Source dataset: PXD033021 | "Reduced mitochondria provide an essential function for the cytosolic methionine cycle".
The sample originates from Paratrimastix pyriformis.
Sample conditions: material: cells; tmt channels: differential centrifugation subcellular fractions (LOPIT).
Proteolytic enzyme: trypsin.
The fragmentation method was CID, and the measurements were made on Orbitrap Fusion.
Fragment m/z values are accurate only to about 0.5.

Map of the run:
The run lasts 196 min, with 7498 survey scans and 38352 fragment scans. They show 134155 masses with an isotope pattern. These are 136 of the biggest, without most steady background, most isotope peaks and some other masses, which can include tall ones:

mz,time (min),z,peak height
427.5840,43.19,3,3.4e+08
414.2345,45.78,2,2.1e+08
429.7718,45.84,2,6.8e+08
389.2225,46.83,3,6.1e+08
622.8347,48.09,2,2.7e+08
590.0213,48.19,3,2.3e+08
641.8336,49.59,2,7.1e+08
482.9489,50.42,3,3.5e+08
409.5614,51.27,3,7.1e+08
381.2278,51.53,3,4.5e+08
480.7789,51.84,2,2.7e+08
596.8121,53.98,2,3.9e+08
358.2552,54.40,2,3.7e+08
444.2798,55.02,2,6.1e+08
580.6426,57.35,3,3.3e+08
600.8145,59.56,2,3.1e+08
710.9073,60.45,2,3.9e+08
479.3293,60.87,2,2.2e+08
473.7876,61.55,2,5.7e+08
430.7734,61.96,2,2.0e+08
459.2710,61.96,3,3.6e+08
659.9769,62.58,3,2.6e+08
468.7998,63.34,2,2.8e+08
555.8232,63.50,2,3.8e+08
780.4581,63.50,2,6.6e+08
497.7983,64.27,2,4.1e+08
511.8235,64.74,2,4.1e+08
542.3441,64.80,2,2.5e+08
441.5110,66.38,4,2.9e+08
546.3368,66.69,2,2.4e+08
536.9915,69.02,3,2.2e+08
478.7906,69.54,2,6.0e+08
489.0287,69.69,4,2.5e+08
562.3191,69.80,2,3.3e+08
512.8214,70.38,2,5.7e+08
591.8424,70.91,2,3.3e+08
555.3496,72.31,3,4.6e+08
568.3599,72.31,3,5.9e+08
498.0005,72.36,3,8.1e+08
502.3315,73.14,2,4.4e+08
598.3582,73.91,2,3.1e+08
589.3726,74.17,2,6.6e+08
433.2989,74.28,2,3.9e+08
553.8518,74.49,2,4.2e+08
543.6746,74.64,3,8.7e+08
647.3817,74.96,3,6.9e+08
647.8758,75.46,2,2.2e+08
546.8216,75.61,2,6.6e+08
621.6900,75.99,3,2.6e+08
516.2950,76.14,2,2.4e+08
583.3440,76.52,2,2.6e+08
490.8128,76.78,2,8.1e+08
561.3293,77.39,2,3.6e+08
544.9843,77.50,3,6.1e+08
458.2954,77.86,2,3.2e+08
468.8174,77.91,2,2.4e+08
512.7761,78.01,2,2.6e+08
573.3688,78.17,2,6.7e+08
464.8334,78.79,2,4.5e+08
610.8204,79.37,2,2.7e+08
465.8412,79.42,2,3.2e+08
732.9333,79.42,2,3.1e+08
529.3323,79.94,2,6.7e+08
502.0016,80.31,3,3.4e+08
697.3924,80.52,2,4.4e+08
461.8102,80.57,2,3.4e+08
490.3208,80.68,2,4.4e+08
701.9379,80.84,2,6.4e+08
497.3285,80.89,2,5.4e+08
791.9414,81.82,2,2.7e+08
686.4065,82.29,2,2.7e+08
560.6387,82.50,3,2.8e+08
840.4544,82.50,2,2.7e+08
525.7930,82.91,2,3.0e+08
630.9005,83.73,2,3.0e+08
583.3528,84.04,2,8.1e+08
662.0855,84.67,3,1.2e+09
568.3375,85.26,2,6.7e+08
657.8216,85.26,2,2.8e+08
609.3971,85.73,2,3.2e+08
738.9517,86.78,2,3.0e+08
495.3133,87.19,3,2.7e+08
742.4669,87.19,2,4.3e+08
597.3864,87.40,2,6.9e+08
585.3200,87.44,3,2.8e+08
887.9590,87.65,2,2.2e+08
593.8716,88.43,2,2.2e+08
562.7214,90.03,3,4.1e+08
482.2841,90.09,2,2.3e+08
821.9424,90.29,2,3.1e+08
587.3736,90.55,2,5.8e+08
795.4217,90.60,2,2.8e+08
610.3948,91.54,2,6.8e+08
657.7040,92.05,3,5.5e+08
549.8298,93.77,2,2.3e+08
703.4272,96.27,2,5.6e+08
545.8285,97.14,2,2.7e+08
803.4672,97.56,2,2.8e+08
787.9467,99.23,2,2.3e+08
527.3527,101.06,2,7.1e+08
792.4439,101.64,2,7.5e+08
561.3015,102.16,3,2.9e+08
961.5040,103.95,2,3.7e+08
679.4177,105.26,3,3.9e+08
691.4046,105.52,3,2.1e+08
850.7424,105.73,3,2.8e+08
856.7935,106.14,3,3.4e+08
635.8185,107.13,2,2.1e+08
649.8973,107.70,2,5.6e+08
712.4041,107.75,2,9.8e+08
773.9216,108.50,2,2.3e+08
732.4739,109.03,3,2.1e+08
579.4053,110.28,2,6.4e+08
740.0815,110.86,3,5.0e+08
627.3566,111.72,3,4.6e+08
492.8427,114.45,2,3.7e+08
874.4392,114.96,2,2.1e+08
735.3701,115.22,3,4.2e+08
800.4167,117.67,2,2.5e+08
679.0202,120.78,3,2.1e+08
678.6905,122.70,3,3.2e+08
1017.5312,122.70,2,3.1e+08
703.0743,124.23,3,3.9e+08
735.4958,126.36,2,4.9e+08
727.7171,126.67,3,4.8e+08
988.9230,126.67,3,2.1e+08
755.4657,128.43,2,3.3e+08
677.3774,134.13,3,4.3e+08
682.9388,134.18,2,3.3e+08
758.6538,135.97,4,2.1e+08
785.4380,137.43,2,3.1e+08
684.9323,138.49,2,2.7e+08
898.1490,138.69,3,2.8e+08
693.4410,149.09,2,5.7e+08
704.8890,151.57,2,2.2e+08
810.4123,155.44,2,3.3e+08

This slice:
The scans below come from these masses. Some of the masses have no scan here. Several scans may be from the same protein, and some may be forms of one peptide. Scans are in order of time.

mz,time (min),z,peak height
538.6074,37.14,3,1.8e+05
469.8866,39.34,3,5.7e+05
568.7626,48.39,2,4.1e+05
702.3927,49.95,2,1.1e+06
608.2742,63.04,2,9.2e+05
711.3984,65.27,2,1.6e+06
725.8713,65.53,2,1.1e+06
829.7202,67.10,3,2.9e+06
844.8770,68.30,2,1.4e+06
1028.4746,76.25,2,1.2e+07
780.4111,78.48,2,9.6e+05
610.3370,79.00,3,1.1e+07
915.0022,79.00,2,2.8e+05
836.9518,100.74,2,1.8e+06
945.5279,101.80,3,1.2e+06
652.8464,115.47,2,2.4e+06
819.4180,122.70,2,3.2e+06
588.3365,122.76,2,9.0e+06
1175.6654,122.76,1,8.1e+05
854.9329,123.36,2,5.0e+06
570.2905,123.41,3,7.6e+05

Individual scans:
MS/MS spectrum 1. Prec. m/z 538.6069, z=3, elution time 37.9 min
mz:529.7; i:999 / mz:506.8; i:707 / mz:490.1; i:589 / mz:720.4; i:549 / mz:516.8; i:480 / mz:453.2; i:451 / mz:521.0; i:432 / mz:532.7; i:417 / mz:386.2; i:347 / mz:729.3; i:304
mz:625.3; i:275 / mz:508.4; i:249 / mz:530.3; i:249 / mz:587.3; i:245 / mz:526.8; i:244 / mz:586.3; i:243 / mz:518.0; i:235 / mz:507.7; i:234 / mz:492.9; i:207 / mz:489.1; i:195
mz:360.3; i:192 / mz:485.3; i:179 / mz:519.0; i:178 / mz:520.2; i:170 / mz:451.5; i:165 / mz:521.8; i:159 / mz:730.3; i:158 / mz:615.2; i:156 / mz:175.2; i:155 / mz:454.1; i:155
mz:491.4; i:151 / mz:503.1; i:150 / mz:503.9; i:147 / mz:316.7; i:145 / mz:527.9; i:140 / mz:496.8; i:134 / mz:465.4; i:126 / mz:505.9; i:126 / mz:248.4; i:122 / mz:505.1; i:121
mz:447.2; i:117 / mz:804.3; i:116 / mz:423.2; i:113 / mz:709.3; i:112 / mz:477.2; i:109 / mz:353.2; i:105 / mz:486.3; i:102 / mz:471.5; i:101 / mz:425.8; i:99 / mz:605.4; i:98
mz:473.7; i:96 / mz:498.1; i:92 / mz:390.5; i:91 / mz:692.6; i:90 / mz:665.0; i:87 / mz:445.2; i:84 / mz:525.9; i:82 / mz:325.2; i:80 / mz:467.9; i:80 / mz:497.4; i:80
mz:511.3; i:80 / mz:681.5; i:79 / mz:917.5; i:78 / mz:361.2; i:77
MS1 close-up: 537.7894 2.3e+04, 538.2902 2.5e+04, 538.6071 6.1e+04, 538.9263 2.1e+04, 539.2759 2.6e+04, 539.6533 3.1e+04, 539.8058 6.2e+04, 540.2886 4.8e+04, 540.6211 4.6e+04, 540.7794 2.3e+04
What each peak is:
mz,ion
175.2,y(1) +R
453.2,y(8) 2+
386.2,b(2) +(+229.16)-GV
709.3,b(5) +PPE
720.4,b(12) 2+
681.5,a(5)
615.2,y(11) 2+ or y(5)-NH3
532.7,parent-H2O 3+
Ranking: {"(+229.16)-GVPPESGEGERDR": "90%"}
Source protein: Uncharacterized protein (PAPYR_1968, A0ABQ8UVK9)

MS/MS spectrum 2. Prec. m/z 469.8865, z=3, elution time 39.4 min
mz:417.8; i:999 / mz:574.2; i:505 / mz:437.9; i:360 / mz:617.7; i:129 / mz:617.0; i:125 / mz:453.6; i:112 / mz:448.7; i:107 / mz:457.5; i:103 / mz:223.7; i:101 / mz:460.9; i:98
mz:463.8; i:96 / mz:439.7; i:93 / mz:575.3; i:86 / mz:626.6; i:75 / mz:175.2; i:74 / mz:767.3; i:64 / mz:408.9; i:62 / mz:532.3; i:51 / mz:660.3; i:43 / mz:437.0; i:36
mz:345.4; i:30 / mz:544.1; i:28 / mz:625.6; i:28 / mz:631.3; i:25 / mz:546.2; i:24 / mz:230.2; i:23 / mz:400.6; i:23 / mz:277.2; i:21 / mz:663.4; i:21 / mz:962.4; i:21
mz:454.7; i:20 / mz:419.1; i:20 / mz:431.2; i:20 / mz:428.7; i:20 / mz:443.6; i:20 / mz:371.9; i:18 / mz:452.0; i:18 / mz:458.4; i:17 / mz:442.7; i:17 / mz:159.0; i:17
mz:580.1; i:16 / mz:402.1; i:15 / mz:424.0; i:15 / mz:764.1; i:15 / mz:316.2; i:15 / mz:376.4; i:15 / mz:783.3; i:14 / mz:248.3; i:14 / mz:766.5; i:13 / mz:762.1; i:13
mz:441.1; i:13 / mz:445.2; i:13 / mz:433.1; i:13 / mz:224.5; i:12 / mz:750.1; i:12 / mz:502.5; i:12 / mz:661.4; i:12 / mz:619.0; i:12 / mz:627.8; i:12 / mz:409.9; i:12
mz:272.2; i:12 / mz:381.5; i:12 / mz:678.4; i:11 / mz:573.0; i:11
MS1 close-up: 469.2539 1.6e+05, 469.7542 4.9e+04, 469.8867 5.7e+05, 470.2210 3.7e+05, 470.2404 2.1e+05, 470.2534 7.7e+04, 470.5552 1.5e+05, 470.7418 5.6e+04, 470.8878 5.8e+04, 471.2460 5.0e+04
What each peak is:
mz,ion
175.2,y(1) +R
223.7,y(3) 2+ +RD
417.8,y(6) 2+ +WSD
532.3,y(9) 2+ +GGD
345.4,b(1) +(+229.16)-D
574.2,b(4) +GGD
962.4,b(7) +WSD
617.7,b(9) 2+ +RD
408.9,y(6)-H2O 2+
575.3,b(4) M+1
Ranking: {"(+229.16)-DGGDWSDRDR": "65%"}
Source protein: Uncharacterized protein (PAPYR_1968, A0ABQ8UVK9), if the peptide is right

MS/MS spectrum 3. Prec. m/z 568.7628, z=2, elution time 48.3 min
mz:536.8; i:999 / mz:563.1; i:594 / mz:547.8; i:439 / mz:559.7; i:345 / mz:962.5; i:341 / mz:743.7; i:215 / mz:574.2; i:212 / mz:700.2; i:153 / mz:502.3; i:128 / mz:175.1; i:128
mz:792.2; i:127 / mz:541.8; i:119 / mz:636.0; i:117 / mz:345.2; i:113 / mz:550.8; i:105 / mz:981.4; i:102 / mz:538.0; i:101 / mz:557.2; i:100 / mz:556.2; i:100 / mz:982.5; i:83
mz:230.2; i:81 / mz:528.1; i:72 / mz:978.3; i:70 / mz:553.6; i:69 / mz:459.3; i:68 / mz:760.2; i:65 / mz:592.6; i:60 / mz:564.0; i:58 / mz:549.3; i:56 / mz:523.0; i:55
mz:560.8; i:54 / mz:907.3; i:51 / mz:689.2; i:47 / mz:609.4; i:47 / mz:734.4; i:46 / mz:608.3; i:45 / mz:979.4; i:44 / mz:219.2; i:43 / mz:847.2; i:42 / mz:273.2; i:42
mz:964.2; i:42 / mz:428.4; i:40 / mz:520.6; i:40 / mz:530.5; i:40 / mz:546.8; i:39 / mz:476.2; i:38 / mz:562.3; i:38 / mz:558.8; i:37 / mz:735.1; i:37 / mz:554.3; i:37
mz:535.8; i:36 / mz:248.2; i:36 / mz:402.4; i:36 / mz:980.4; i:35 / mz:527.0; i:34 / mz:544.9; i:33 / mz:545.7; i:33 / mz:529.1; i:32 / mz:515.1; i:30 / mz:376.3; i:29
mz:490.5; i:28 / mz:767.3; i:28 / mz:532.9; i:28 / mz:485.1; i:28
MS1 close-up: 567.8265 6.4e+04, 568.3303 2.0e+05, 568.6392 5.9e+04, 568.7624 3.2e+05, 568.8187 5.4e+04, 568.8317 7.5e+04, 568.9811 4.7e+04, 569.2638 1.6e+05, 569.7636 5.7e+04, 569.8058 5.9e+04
What each peak is:
mz,ion
175.1,y(1) +R
563.1,y(4) +WSD
792.2,y(7) +GGD
345.2,b(1) +(+229.16)-D
402.4,b(2) +G
459.3,b(3) +G
574.2,b(4) +D
760.2,b(5) +W
847.2,b(6) +S
962.5,b(7) +D
556.2,b(4)-H2O
559.7,parent-H2O 2+
564.0,y(4) M+1
Ranking: {"(+229.16)-DGGDWSDR": "99%"}
Source protein: Uncharacterized protein (PAPYR_1968, A0ABQ8UVK9)

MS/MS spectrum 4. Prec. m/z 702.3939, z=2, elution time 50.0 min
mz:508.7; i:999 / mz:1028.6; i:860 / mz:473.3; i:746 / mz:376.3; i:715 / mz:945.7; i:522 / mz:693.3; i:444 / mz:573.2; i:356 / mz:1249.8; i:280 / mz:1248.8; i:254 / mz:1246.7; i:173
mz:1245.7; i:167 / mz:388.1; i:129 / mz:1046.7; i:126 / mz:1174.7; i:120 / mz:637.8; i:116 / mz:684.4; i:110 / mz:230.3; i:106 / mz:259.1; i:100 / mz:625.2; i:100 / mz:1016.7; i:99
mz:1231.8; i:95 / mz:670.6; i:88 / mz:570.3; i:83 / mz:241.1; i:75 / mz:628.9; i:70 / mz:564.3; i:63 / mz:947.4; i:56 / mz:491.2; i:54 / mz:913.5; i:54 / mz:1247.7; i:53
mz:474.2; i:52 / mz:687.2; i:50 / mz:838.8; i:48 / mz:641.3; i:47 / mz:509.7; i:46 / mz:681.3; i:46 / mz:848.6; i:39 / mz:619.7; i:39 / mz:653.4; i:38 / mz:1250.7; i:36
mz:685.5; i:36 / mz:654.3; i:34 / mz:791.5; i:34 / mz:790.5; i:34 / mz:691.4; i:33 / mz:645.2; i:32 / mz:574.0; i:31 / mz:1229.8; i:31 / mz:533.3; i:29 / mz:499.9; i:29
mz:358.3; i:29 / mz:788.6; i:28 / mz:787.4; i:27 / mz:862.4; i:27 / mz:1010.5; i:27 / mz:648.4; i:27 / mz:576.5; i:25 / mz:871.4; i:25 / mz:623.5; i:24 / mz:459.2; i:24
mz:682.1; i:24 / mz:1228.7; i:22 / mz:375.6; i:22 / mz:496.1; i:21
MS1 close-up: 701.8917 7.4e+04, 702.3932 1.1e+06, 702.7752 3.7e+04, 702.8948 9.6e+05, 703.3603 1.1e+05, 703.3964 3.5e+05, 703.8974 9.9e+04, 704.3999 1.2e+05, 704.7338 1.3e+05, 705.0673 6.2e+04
What each peak is:
mz,ion
376.3,y(1) +K(+229.16)
491.2,y(2) +D
848.6,y(3) +K(+229.16)
945.7,y(4) +P
473.3,y(4) 2+
1016.7,y(5) +A
508.7,y(5) 2+
573.2,y(6) 2+ +E
637.8,y(7) 2+ +E
259.1,b(2) +(+42.01)-SE
388.1,b(3) +E
459.2,b(4) +A
913.5,b(6) +PK(+229.16)
1028.6,b(7) +D
358.3,y(1)-H2O
241.1,b(2)-H2O
1010.5,b(7)-H2O
693.3,parent-H2O 2+
Ranking: {"(+42.01)-SEEAPK(+229.16)DK(+229.16)": "98%"}
Source protein: Small subunit ribosomal protein S14e (PAPYR_1246, A0ABQ9YMN4)

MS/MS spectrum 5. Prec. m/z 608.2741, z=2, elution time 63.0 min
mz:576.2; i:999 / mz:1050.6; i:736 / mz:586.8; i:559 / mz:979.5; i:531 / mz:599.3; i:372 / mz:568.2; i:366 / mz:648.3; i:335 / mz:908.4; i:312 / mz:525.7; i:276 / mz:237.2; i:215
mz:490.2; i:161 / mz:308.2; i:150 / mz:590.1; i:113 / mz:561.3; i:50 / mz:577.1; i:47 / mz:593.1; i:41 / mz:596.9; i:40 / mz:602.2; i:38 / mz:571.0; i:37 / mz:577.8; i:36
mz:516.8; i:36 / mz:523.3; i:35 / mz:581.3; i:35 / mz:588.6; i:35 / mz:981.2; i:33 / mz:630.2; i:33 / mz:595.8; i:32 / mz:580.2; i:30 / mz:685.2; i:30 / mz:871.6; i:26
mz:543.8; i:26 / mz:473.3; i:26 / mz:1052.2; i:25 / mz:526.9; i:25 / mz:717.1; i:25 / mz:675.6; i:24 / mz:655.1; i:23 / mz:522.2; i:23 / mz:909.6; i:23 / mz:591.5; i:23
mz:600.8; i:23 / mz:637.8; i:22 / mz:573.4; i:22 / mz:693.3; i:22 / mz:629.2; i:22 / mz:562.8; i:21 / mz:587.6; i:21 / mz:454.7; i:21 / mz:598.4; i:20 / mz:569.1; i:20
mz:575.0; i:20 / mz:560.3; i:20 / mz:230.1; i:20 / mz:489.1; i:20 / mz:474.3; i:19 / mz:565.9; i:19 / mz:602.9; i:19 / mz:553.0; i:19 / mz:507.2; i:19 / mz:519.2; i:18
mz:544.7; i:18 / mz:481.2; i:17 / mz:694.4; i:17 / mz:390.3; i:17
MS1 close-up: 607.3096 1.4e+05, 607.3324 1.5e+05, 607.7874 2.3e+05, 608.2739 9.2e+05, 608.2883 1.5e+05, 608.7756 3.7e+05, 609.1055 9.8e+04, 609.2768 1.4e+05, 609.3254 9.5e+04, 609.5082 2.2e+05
What each peak is:
mz,ion
237.2,y(2) +AM(+15.99)
308.2,y(3) +A
568.2,y(5) +PY
561.3,b(3) +(+229.16)-DES
648.3,b(4) +S
908.4,b(6) +PY
979.5,b(7) +A
1050.6,b(8) +A
599.3,parent-H2O 2+
569.1,y(5) M+1
Ranking: {"(+229.16)-DESSPYAAM(+15.99)": "99%"}
Source protein: Small subunit ribosomal protein S14e (PAPYR_1246, A0ABQ9YMN4)

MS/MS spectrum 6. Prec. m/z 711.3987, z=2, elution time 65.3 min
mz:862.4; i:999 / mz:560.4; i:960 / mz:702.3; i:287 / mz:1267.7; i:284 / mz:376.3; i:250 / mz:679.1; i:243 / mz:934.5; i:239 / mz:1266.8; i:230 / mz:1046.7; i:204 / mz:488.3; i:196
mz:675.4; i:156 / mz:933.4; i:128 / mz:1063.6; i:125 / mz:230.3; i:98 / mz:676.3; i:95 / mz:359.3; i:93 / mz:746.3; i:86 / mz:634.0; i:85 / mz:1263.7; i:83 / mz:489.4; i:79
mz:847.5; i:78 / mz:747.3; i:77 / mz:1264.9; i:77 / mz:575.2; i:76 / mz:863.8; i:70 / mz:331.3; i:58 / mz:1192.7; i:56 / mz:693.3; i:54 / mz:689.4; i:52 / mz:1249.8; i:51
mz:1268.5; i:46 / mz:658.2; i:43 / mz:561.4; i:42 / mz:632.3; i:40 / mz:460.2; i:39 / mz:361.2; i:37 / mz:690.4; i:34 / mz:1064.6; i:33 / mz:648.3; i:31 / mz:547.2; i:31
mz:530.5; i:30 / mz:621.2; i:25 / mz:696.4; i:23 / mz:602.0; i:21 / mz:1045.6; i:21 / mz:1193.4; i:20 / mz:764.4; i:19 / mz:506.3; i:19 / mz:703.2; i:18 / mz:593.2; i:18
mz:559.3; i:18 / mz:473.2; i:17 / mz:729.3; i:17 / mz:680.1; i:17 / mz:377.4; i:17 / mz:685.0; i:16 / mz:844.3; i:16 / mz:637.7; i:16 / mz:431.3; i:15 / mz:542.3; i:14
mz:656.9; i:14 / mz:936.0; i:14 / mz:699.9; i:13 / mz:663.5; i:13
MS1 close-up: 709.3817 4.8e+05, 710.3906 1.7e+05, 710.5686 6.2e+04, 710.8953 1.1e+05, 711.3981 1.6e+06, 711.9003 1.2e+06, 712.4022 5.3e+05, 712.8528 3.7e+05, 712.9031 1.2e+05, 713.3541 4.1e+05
What each peak is:
mz,ion
376.3,y(1) +K(+229.16)
489.4,y(2) +L
560.4,y(3) +A
675.4,y(4) +N(+0.98)
746.3,y(5) +A
847.5,y(6) +T
934.5,y(7) +S
1063.6,y(8) +E
488.3,b(2) +(+229.16)-EE
575.2,b(3) +S
676.3,b(4) +T
862.4,b(6) +AN(+0.98)
933.4,b(7) +A
1045.6,y(8)-H2O
658.2,b(4)-H2O
331.3,a(1)
460.2,a(2)
547.2,a(3)
648.3,a(4)
359.3,b(1) or y(1)-NH3
1046.7,b(8) or y(8)-NH3
702.3,parent-H2O 2+
377.4,y(1) M+1
561.4,y(3) M+1
1064.6,y(8) M+1
Ranking: {"(+229.16)-EESTAN(+0.98)ALK(+229.16)": "99%"}
Source protein: Small subunit ribosomal protein S14e (PAPYR_1246, A0ABQ9YMN4)

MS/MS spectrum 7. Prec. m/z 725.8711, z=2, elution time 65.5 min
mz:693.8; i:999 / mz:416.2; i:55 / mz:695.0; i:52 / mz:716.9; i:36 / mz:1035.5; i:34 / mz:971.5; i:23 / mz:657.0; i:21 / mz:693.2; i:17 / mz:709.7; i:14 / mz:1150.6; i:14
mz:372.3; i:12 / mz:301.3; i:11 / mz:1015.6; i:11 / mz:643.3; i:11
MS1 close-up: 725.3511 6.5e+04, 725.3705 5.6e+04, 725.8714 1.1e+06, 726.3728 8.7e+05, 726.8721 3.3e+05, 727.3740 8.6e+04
What each peak is:
mz,ion
416.2,y(4)
1150.6,y(11)
301.3,b(1) +(+229.16)-A
372.3,b(2) +A
1035.5,b(8)
716.9,parent-H2O 2+
Ranking: {"(+229.16)-AAMM(+15.99)AAQDVAAR": "50%", "(+229.16)-AAM(+15.99)MAAQDVAAR": "30%"}
The peaks do not settle the modification site.
Source protein: Small subunit ribosomal protein S14e (PAPYR_1246, A0ABQ9YMN4), if the peptide is right

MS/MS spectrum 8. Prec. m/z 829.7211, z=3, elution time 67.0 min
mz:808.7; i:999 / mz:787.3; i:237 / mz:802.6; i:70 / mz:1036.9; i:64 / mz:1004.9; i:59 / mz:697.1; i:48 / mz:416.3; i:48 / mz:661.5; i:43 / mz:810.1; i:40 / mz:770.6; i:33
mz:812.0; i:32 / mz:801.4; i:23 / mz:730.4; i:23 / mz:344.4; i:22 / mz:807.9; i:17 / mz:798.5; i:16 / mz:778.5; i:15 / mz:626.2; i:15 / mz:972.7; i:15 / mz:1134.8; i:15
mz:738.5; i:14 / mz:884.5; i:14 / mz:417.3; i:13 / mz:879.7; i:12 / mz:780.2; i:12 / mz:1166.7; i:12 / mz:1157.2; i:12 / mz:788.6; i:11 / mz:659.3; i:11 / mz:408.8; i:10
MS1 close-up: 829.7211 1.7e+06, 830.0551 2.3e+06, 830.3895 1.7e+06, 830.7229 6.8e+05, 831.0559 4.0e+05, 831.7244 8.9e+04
What each peak is:
mz,ion
730.4,y(7)
801.4,y(8) +A
344.4,b(4) 2+
661.5,b(10) 2+
697.1,b(11) 2+ +A
770.6,b(12) 2+ +M(+15.99)
Ranking: {"(+229.16)-ADRDESSPYAAM(+15.99)M(+15.99)AAQDVAAR": "99%"}
Source protein: Small subunit ribosomal protein S14e (PAPYR_1246, A0ABQ9YMN4)

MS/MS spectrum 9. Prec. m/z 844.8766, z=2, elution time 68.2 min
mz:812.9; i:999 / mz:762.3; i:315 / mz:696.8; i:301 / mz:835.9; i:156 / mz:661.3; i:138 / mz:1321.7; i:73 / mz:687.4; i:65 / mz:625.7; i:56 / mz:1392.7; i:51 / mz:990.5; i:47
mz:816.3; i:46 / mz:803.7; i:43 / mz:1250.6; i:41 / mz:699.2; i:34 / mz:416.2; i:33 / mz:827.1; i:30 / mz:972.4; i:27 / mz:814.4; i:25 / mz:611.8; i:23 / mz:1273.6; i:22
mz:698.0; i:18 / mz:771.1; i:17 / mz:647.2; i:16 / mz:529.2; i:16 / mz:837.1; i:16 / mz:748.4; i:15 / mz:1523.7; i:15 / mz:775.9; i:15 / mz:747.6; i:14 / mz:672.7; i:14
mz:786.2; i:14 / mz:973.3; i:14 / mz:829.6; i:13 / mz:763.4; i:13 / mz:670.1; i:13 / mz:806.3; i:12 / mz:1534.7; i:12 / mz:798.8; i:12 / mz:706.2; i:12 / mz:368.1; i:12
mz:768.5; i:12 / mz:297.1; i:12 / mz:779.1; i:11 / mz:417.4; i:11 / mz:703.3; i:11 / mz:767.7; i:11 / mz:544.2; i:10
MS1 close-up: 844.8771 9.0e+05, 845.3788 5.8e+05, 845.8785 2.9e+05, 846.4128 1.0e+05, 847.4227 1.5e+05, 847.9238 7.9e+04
What each peak is:
mz,ion
297.1,y(2) +MM(+15.99)
368.1,y(3) +A
699.2,y(6) +PYA
1273.6,y(11)
416.2,b(2) +(+229.16)-AD
687.4,b(4) +RD
816.3,b(5) +E
990.5,b(7) +SS
1250.6,b(9) +PY
1321.7,b(10) +A
661.3,b(10) 2+
1392.7,b(11) +A
696.8,b(11) 2+
1523.7,b(12) +M
762.3,b(12) 2+
972.4,b(7)-H2O
835.9,parent-H2O 2+
417.4,b(2) M+1
973.3,b(7)-H2O M+1
Ranking: {"(+229.16)-ADRDESSPYAAMM(+15.99)": "98%"}
Source protein: Small subunit ribosomal protein S14e (PAPYR_1246, A0ABQ9YMN4)

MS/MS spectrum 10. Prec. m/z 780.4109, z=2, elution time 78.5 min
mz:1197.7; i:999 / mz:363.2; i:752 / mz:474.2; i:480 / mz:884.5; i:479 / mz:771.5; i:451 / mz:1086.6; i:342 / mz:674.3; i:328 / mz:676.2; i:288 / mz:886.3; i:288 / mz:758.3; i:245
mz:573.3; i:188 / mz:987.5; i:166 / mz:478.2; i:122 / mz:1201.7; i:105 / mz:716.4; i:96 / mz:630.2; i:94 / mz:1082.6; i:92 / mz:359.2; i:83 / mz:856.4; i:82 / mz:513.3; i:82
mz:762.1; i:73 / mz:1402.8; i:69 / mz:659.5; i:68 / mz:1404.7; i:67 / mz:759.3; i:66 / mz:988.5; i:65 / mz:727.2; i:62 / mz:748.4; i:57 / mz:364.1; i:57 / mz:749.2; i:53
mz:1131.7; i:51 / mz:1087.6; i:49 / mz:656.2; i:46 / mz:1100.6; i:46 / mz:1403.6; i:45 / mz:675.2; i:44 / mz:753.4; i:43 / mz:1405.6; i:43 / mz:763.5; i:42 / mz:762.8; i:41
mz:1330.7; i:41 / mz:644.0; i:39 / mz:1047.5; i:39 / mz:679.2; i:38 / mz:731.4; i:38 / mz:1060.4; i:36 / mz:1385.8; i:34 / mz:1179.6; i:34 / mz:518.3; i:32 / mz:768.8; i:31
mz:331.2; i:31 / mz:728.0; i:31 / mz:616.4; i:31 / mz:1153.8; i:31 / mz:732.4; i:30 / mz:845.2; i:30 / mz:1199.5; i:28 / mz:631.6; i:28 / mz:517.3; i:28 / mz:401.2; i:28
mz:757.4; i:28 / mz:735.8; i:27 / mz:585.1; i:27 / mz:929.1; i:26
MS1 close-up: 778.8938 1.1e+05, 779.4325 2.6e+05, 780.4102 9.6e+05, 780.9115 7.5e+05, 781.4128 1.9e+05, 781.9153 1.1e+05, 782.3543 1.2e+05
What each peak is:
mz,ion
363.2,y(3) +STR
478.2,y(4) +D
676.2,y(6) +PT
886.3,y(8) +PI
987.5,y(9) +T
1086.6,y(10) +V
1201.7,y(11) +D
359.2,b(1) +(+229.16)-E
474.2,b(2) +D
573.3,b(3) +V
674.3,b(4) +T
884.5,b(6) +PI
1082.6,b(8) +PT
1197.7,b(9) +D
1385.8,b(11) +ST
753.4,b(5)-H2O
1179.6,b(9)-H2O
331.2,a(1)
856.4,a(6)
364.1,y(3) M+1
675.2,b(4) M+1
988.5,y(9) M+1
1087.6,y(10) M+1
Ranking: {"(+229.16)-EDVTPIPTDSTR": "99%"}
Source protein: Small subunit ribosomal protein S14e (PAPYR_1246, A0ABQ9YMN4)

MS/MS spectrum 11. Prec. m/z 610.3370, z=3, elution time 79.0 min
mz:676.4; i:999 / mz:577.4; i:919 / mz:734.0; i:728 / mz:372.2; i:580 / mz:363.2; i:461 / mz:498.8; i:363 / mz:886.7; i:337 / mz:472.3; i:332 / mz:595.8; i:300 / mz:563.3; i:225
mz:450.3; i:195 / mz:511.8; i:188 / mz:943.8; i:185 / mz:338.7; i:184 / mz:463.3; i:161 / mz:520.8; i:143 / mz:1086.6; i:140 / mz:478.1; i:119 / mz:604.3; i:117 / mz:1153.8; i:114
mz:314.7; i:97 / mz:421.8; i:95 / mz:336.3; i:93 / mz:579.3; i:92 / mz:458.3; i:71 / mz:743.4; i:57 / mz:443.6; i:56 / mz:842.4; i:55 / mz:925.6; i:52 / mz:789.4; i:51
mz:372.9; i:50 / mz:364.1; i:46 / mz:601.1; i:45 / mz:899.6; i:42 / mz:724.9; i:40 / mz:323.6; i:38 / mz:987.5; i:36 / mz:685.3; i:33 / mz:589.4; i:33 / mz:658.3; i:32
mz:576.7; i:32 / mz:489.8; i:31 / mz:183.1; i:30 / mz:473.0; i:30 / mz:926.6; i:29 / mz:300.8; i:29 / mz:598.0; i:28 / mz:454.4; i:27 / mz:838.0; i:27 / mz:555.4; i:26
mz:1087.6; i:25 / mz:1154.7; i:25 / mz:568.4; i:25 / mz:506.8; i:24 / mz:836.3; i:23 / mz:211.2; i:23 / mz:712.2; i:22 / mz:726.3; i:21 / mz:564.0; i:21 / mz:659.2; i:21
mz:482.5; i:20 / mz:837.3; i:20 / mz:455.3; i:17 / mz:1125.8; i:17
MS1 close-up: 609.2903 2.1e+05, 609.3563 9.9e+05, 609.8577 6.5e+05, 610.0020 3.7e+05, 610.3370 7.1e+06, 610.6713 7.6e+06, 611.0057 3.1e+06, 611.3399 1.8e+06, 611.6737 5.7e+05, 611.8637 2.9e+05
Compared with scan 10, this peptide measures about 269.18 Da heavier. Shared peaks include that scan's y(3), y(4), y(6), y(8), y(9) and y(10). Shifted by that mass: scan 10's b(2) to 743.4 (b(4) here), b(3) to 842.4 (b(5) here), b(4) to 943.8 (b(6) here), b(6) to 1153.8 (b(8) here).
What each peak is:
mz,ion
363.2,y(3) +STR
478.1,y(4) +D
579.3,y(5) +T
676.4,y(6) +P
338.7,y(6) 2+
789.4,y(7) +I
886.7,y(8) +P
987.5,y(9) +T
1086.6,y(10) +V
314.7,b(3) 2+ +(+229.16)-RIE
743.4,b(4) +D
372.2,b(4) 2+
842.4,b(5) +V
421.8,b(5) 2+
943.8,b(6) +T
472.3,b(6) 2+
520.8,b(7) 2+ +P
1153.8,b(8) +I
577.4,b(8) 2+
734.0,b(11) 2+ +PTD
658.3,y(6)-H2O
925.6,b(6)-H2O
463.3,b(6)-H2O 2+
511.8,b(7)-H2O 2+
568.4,b(8)-H2O 2+
604.3,parent-H2O 3+
364.1,y(3) M+1
1087.6,y(10) M+1
1154.7,b(8) M+1
Ranking: {"(+229.16)-RIEDVTPIPTDSTR": "99%"}
Source protein: Small subunit ribosomal protein S14e (PAPYR_1246, A0ABQ9YMN4)

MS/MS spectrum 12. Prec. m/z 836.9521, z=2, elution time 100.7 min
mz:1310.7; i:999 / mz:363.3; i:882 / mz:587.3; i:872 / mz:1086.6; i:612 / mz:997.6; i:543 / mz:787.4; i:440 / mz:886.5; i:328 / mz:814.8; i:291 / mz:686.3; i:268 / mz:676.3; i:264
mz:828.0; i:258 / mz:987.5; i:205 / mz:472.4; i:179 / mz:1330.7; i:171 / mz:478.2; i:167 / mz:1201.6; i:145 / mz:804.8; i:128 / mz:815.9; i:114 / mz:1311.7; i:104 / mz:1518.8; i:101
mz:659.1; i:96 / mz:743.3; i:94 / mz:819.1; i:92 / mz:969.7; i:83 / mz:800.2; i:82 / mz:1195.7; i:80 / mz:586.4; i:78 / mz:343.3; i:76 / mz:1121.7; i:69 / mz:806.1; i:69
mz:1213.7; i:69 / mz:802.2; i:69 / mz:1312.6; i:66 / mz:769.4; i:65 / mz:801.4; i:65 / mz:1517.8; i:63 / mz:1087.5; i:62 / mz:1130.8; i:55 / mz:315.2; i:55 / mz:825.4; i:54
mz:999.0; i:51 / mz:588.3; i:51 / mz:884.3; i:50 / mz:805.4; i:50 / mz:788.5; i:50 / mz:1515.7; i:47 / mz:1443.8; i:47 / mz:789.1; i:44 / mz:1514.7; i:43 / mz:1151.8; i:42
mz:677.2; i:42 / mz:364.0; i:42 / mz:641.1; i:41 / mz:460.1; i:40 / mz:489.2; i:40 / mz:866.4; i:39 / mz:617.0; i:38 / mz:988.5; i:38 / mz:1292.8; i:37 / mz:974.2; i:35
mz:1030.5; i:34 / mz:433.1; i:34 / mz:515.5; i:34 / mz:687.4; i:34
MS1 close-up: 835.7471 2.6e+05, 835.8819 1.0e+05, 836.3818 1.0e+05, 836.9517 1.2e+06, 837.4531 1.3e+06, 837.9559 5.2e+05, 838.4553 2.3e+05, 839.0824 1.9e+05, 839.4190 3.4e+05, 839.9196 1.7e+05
Relative to scan 10, this peptide measures about 113.08 Da heavier. Shared peaks include scan 10's y(3), y(4), y(6), y(8), y(9), y(10) and y(11). Moved by the same mass: scan 10's b(1) to 472.4 (b(2) here), b(2) to 587.3 (b(3) here), b(3) to 686.3 (b(4) here), b(4) to 787.4 (b(5) here), b(6) to 997.6 (b(7) here).
What each peak is:
mz,ion
363.3,y(3) +STR
478.2,y(4) +D
676.3,y(6) +PT
886.5,y(8) +PI
987.5,y(9) +T
1086.6,y(10) +V
1201.6,y(11) +D
1330.7,y(12) +E
343.3,b(1) +(+229.16)-I
472.4,b(2) +E
587.3,b(3) +D
686.3,b(4) +V
787.4,b(5) +T
997.6,b(7) +PI
1195.7,b(9) +PT
1310.7,b(10) +D
769.4,b(5)-H2O
1292.8,b(10)-H2O
315.2,a(1)
828.0,parent-H2O 2+
588.3,b(3) M+1
677.2,y(6) M+1
687.4,b(4) M+1
788.5,b(5) M+1
988.5,y(9) M+1
1087.5,y(10) M+1
1311.7,b(10) M+1
Ranking: {"(+229.16)-IEDVTPIPTDSTR": "99%"}
Source protein: Small subunit ribosomal protein S14e (PAPYR_1246, A0ABQ9YMN4)

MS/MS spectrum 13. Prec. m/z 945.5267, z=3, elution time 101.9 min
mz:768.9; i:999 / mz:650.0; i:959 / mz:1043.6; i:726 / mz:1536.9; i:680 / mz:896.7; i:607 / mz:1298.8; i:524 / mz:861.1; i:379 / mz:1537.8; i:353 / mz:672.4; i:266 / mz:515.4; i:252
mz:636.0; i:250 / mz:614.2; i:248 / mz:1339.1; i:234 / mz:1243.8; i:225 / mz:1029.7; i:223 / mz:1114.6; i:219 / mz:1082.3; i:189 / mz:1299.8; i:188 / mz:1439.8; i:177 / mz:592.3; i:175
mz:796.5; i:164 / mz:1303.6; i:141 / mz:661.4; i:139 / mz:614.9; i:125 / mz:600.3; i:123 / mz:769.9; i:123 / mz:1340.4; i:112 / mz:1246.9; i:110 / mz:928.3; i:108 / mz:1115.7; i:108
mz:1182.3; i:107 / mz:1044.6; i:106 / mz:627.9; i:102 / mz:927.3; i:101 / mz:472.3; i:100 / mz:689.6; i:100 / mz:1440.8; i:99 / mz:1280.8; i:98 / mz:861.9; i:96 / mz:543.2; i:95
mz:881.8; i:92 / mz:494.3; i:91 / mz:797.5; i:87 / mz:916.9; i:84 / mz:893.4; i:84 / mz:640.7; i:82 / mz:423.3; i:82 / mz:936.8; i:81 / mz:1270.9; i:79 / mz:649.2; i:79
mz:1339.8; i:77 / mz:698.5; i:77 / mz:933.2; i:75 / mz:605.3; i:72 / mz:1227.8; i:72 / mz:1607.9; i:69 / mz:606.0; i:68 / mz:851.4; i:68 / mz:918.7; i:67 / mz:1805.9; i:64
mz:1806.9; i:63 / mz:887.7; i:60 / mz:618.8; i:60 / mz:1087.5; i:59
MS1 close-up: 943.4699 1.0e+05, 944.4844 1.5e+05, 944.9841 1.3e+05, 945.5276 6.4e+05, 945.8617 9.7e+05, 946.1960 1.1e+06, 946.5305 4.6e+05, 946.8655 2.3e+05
What each peak is:
mz,ion
661.4,y(6)
1043.6,y(10)
1114.6,y(11) +A
1243.8,y(12) +E
1439.8,y(14) +PV
1536.9,y(15) +P
768.9,y(15) 2+
1607.9,y(16) +A
1805.9,y(18) +PT
1082.3,y(19) 2+ +K(+229.16)
1182.3,y(21) 2+ +AE
1246.9,y(22) 2+ +E
472.3,b(2) +(+229.16)-LE
672.4,b(4) +AE
1029.7,b(5) +K(+229.16)
1227.8,b(7) +PT
1298.8,b(8) +A
650.0,b(8) 2+
698.5,b(9) 2+ +P
796.5,b(11) 2+ +PV
861.1,b(12) 2+ +E
896.7,b(13) 2+ +A
1087.5,b(17) 2+
887.7,b(13)-H2O 2+
1270.9,a(8)
515.4,a(3) or b(5) 2+
1044.6,y(10) M+1
1115.7,y(11) M+1
1299.8,b(8) M+1
1440.8,y(14) M+1
1537.8,y(15) M+1
1806.9,y(18) M+1
Ranking: {"(+229.16)-LEAEK(+229.16)PTAPPVEAPGVEQLGSTR": "99%"}
Source protein: Uncharacterized protein (PAPYR_1968, A0ABQ8UVK9)

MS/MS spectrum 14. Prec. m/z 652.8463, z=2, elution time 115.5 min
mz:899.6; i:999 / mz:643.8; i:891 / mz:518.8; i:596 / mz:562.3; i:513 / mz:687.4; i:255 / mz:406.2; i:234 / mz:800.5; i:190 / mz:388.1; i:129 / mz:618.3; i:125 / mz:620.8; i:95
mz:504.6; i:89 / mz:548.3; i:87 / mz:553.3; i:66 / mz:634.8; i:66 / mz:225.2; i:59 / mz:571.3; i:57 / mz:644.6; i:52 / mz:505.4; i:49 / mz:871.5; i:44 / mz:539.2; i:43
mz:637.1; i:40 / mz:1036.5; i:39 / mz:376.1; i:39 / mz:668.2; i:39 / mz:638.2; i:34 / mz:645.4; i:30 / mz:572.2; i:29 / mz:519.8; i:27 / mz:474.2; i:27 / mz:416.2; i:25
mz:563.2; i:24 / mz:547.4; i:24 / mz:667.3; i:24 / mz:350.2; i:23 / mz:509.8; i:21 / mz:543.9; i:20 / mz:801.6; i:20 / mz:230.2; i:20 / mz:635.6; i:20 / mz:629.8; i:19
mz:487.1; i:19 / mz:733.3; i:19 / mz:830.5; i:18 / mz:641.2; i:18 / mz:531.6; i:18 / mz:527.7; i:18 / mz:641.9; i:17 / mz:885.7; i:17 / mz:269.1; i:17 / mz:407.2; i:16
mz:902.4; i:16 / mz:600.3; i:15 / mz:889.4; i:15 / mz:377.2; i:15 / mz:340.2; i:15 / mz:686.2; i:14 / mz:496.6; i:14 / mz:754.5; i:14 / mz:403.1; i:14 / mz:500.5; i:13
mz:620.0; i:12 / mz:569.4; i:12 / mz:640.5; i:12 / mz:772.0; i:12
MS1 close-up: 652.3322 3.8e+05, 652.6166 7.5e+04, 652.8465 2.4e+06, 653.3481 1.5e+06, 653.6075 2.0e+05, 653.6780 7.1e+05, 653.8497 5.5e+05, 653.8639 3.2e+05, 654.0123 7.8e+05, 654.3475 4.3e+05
What each peak is:
mz,ion
406.2,y(3) +HSY
618.3,y(5) +LV
416.2,b(1) +(+229.16)-W
687.4,b(4) +GVD
800.5,b(5) +L
899.6,b(6) +V
1036.5,b(7) +H
518.8,b(7) 2+
562.3,b(8) 2+ +S
388.1,y(3)-H2O or a(1)
643.8,parent-H2O 2+
407.2,y(3) M+1
801.6,b(5) M+1
Ranking: {"(+229.16)-WGVDLVHSY": "99%"}
Source protein: Integral membrane protein (PAPYR_8912, A0ABQ8UC55)

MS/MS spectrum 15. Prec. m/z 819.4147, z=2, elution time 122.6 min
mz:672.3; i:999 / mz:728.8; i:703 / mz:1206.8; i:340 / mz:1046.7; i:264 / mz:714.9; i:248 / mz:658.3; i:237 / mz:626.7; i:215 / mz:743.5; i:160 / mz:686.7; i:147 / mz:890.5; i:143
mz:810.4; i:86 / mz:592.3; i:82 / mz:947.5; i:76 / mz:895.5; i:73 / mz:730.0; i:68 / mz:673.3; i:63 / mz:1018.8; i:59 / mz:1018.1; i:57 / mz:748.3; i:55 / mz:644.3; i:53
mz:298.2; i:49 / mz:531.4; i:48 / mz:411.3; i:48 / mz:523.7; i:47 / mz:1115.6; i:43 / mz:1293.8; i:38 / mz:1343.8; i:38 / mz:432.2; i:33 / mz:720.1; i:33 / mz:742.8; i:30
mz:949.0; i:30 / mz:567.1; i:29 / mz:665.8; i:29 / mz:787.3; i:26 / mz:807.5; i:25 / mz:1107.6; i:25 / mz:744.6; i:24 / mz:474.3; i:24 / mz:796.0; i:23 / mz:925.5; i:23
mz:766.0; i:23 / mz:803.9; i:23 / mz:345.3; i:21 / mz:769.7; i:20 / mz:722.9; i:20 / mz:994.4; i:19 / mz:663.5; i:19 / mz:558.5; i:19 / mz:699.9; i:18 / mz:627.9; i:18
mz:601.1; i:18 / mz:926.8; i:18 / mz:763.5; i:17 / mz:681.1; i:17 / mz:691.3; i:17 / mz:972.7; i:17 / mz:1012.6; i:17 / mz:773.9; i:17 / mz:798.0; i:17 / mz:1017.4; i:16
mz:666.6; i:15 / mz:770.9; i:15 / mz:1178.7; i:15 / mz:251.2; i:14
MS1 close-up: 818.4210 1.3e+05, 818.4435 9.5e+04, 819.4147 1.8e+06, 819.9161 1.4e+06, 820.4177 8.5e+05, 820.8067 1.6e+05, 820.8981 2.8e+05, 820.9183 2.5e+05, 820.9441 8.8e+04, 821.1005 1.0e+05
What each peak is:
mz,ion
432.2,y(3) +HIY
592.3,y(4) +C(+57.02)
691.3,y(5) +V
748.3,y(6) +G
895.5,y(7) +F
1107.6,y(9) +LV
1293.8,y(11) +GE
345.3,b(1) +(+229.16)-D
531.4,b(3) +GE
644.3,b(4) +L
743.5,b(5) +V
890.5,b(6) +F
947.5,b(7) +G
1046.7,b(8) +V
1206.8,b(9) +C(+57.02)
1343.8,b(10) +H
672.3,b(10) 2+
728.8,b(11) 2+ +I
810.4,parent-H2O 2+
744.6,b(5) M+1
Ranking: {"(+229.16)-DGELVFGVC(+57.02)HIY": "99%"}
Source protein: Small subunit ribosomal protein S14e (PAPYR_1246, A0ABQ9YMN4)

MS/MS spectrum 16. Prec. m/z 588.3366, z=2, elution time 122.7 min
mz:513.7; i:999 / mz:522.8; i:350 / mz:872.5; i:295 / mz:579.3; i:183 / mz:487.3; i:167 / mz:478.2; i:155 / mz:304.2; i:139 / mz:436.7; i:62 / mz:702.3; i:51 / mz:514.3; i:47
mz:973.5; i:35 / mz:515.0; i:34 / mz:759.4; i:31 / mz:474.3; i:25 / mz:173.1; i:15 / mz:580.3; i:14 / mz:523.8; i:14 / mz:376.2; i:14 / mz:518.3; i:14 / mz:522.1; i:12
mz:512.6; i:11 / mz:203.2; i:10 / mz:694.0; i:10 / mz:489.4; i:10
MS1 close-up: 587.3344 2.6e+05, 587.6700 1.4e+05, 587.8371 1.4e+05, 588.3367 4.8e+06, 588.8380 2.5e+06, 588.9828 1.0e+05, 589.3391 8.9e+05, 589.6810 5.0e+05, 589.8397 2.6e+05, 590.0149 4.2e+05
What each peak is:
mz,ion
203.2,y(2) +AL
304.2,y(3) +T
474.3,y(5) +GI
518.3,b(2) +(+229.16)-C(+57.02)Q
702.3,b(4) +AL
759.4,b(5) +G
872.5,b(6) +I
973.5,b(7) +T
579.3,parent-H2O 2+
Ranking: {"(+229.16)-C(+57.02)QALGITAL": "99%"}
Source protein: Small subunit ribosomal protein S14e (PAPYR_1246, A0ABQ9YMN4)

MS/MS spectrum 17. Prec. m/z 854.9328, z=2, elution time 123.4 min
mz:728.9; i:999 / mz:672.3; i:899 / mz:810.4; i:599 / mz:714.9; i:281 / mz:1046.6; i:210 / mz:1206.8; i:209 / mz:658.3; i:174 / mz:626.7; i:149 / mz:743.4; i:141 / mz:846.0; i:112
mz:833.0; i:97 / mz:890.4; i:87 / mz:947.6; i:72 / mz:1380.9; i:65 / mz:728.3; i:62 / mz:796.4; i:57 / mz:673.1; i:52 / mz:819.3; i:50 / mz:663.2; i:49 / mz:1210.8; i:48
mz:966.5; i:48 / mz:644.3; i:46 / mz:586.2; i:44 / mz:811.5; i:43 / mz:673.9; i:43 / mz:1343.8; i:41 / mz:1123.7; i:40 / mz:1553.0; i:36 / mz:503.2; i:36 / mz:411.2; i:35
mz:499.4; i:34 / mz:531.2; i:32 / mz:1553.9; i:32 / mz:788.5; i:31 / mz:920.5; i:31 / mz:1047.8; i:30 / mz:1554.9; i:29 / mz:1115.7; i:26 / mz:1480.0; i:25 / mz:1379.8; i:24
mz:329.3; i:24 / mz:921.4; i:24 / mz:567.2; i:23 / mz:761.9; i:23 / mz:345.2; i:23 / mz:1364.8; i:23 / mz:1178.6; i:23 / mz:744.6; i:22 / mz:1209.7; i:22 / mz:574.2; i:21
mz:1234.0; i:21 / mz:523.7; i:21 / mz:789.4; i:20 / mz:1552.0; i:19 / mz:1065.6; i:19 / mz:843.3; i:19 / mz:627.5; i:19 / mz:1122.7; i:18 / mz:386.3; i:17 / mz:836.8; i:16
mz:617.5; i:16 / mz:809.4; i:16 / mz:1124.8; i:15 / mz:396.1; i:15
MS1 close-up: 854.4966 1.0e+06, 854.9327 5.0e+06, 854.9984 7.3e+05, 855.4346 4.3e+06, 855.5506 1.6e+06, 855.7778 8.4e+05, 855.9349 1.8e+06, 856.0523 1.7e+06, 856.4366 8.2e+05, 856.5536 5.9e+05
Against scan 15, this peptide measures about 71.04 Da heavier. Shared peaks include scan 15's b(5), b(6), b(7), b(8), b(9), b(10), b(10) 2+ and b(11) 2+. Moved by the same mass: that scan's y(4) to 663.2 (y(5) here), y(6) to 819.3 (y(7) here), y(7) to 966.5 (y(8) here), y(11) to 1364.8 (y(12) here).
What each peak is:
mz,ion
663.2,y(5)
819.3,y(7) +GV
966.5,y(8) +F
1065.6,y(9) +V
1364.8,y(12) +GEL
345.2,b(1) +(+229.16)-D
531.2,b(3) +GE
644.3,b(4) +L
743.4,b(5) +V
890.4,b(6) +F
947.6,b(7) +G
1046.6,b(8) +V
1206.8,b(9) +C(+57.02)
1343.8,b(10) +H
672.3,b(10) 2+
728.9,b(11) 2+ +I
810.4,b(12) 2+ +Y
846.0,parent-H2O 2+
744.6,b(5) M+1
1047.8,b(8) M+1
Ranking: {"(+229.16)-DGELVFGVC(+57.02)HIYA": "99%"}
Source protein: Small subunit ribosomal protein S14e (PAPYR_1246, A0ABQ9YMN4)

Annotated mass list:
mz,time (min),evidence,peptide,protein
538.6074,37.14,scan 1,(+229.16)-GVPPESGEGERDR,Uncharacterized protein (A0ABQ8UVK9)
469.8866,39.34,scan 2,(+229.16)-DGGDWSDRDR (uncertain),"Uncharacterized protein (A0ABQ8UVK9), if the peptide is right"
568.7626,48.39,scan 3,(+229.16)-DGGDWSDR,Uncharacterized protein (A0ABQ8UVK9)
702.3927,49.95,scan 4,(+42.01)-SEEAPK(+229.16)DK(+229.16),Small subunit ribosomal protein S14e (A0ABQ9YMN4)
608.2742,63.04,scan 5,(+229.16)-DESSPYAAM(+15.99),Small subunit ribosomal protein S14e (A0ABQ9YMN4)
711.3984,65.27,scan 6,(+229.16)-EESTAN(+0.98)ALK(+229.16),Small subunit ribosomal protein S14e (A0ABQ9YMN4)
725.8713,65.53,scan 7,(+229.16)-AAMM(+15.99)AAQDVAAR (uncertain),"Small subunit ribosomal protein S14e (A0ABQ9YMN4), if the peptide is right"
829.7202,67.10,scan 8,(+229.16)-ADRDESSPYAAM(+15.99)M(+15.99)AAQDVAAR,Small subunit ribosomal protein S14e (A0ABQ9YMN4)
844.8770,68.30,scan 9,(+229.16)-ADRDESSPYAAMM(+15.99),Small subunit ribosomal protein S14e (A0ABQ9YMN4)
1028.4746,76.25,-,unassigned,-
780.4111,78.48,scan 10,(+229.16)-EDVTPIPTDSTR,Small subunit ribosomal protein S14e (A0ABQ9YMN4)
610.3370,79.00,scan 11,(+229.16)-RIEDVTPIPTDSTR,Small subunit ribosomal protein S14e (A0ABQ9YMN4)
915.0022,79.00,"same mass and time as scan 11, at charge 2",(+229.16)-RIEDVTPIPTDSTR,Small subunit ribosomal protein S14e (A0ABQ9YMN4)
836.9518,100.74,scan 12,(+229.16)-IEDVTPIPTDSTR,Small subunit ribosomal protein S14e (A0ABQ9YMN4)
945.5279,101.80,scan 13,(+229.16)-LEAEK(+229.16)PTAPPVEAPGVEQLGSTR,Uncharacterized protein (A0ABQ8UVK9)
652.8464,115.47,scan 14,(+229.16)-WGVDLVHSY,Integral membrane protein (A0ABQ8UC55)
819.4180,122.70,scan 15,(+229.16)-DGELVFGVC(+57.02)HIY,Small subunit ribosomal protein S14e (A0ABQ9YMN4)
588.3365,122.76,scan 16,(+229.16)-C(+57.02)QALGITAL,Small subunit ribosomal protein S14e (A0ABQ9YMN4)
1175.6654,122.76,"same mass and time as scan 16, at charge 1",(+229.16)-C(+57.02)QALGITAL,Small subunit ribosomal protein S14e (A0ABQ9YMN4)
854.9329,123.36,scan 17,(+229.16)-DGELVFGVC(+57.02)HIYA,Small subunit ribosomal protein S14e (A0ABQ9YMN4)
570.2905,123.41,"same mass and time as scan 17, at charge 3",(+229.16)-DGELVFGVC(+57.02)HIYA,Small subunit ribosomal protein S14e (A0ABQ9YMN4)

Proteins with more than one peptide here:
- Scans 1, 3 and 13: 3 peptides of Uncharacterized protein (PAPYR_1968, A0ABQ8UVK9). These scans cover residues 533-540, 636-648 and 1021-1043 of its 1257 residues. Scan 2 may belong here too.
- Scans 4, 5, 6, 8, 9, 10, 11, 12, 15, 16 and 17: 11 peptides of Small subunit ribosomal protein S14e (PAPYR_1246, A0ABQ9YMN4). These scans cover residues 2-9, 19-27, 32-44, 73-102 and 137-150 of its 160 residues. Scan 7 may belong here too.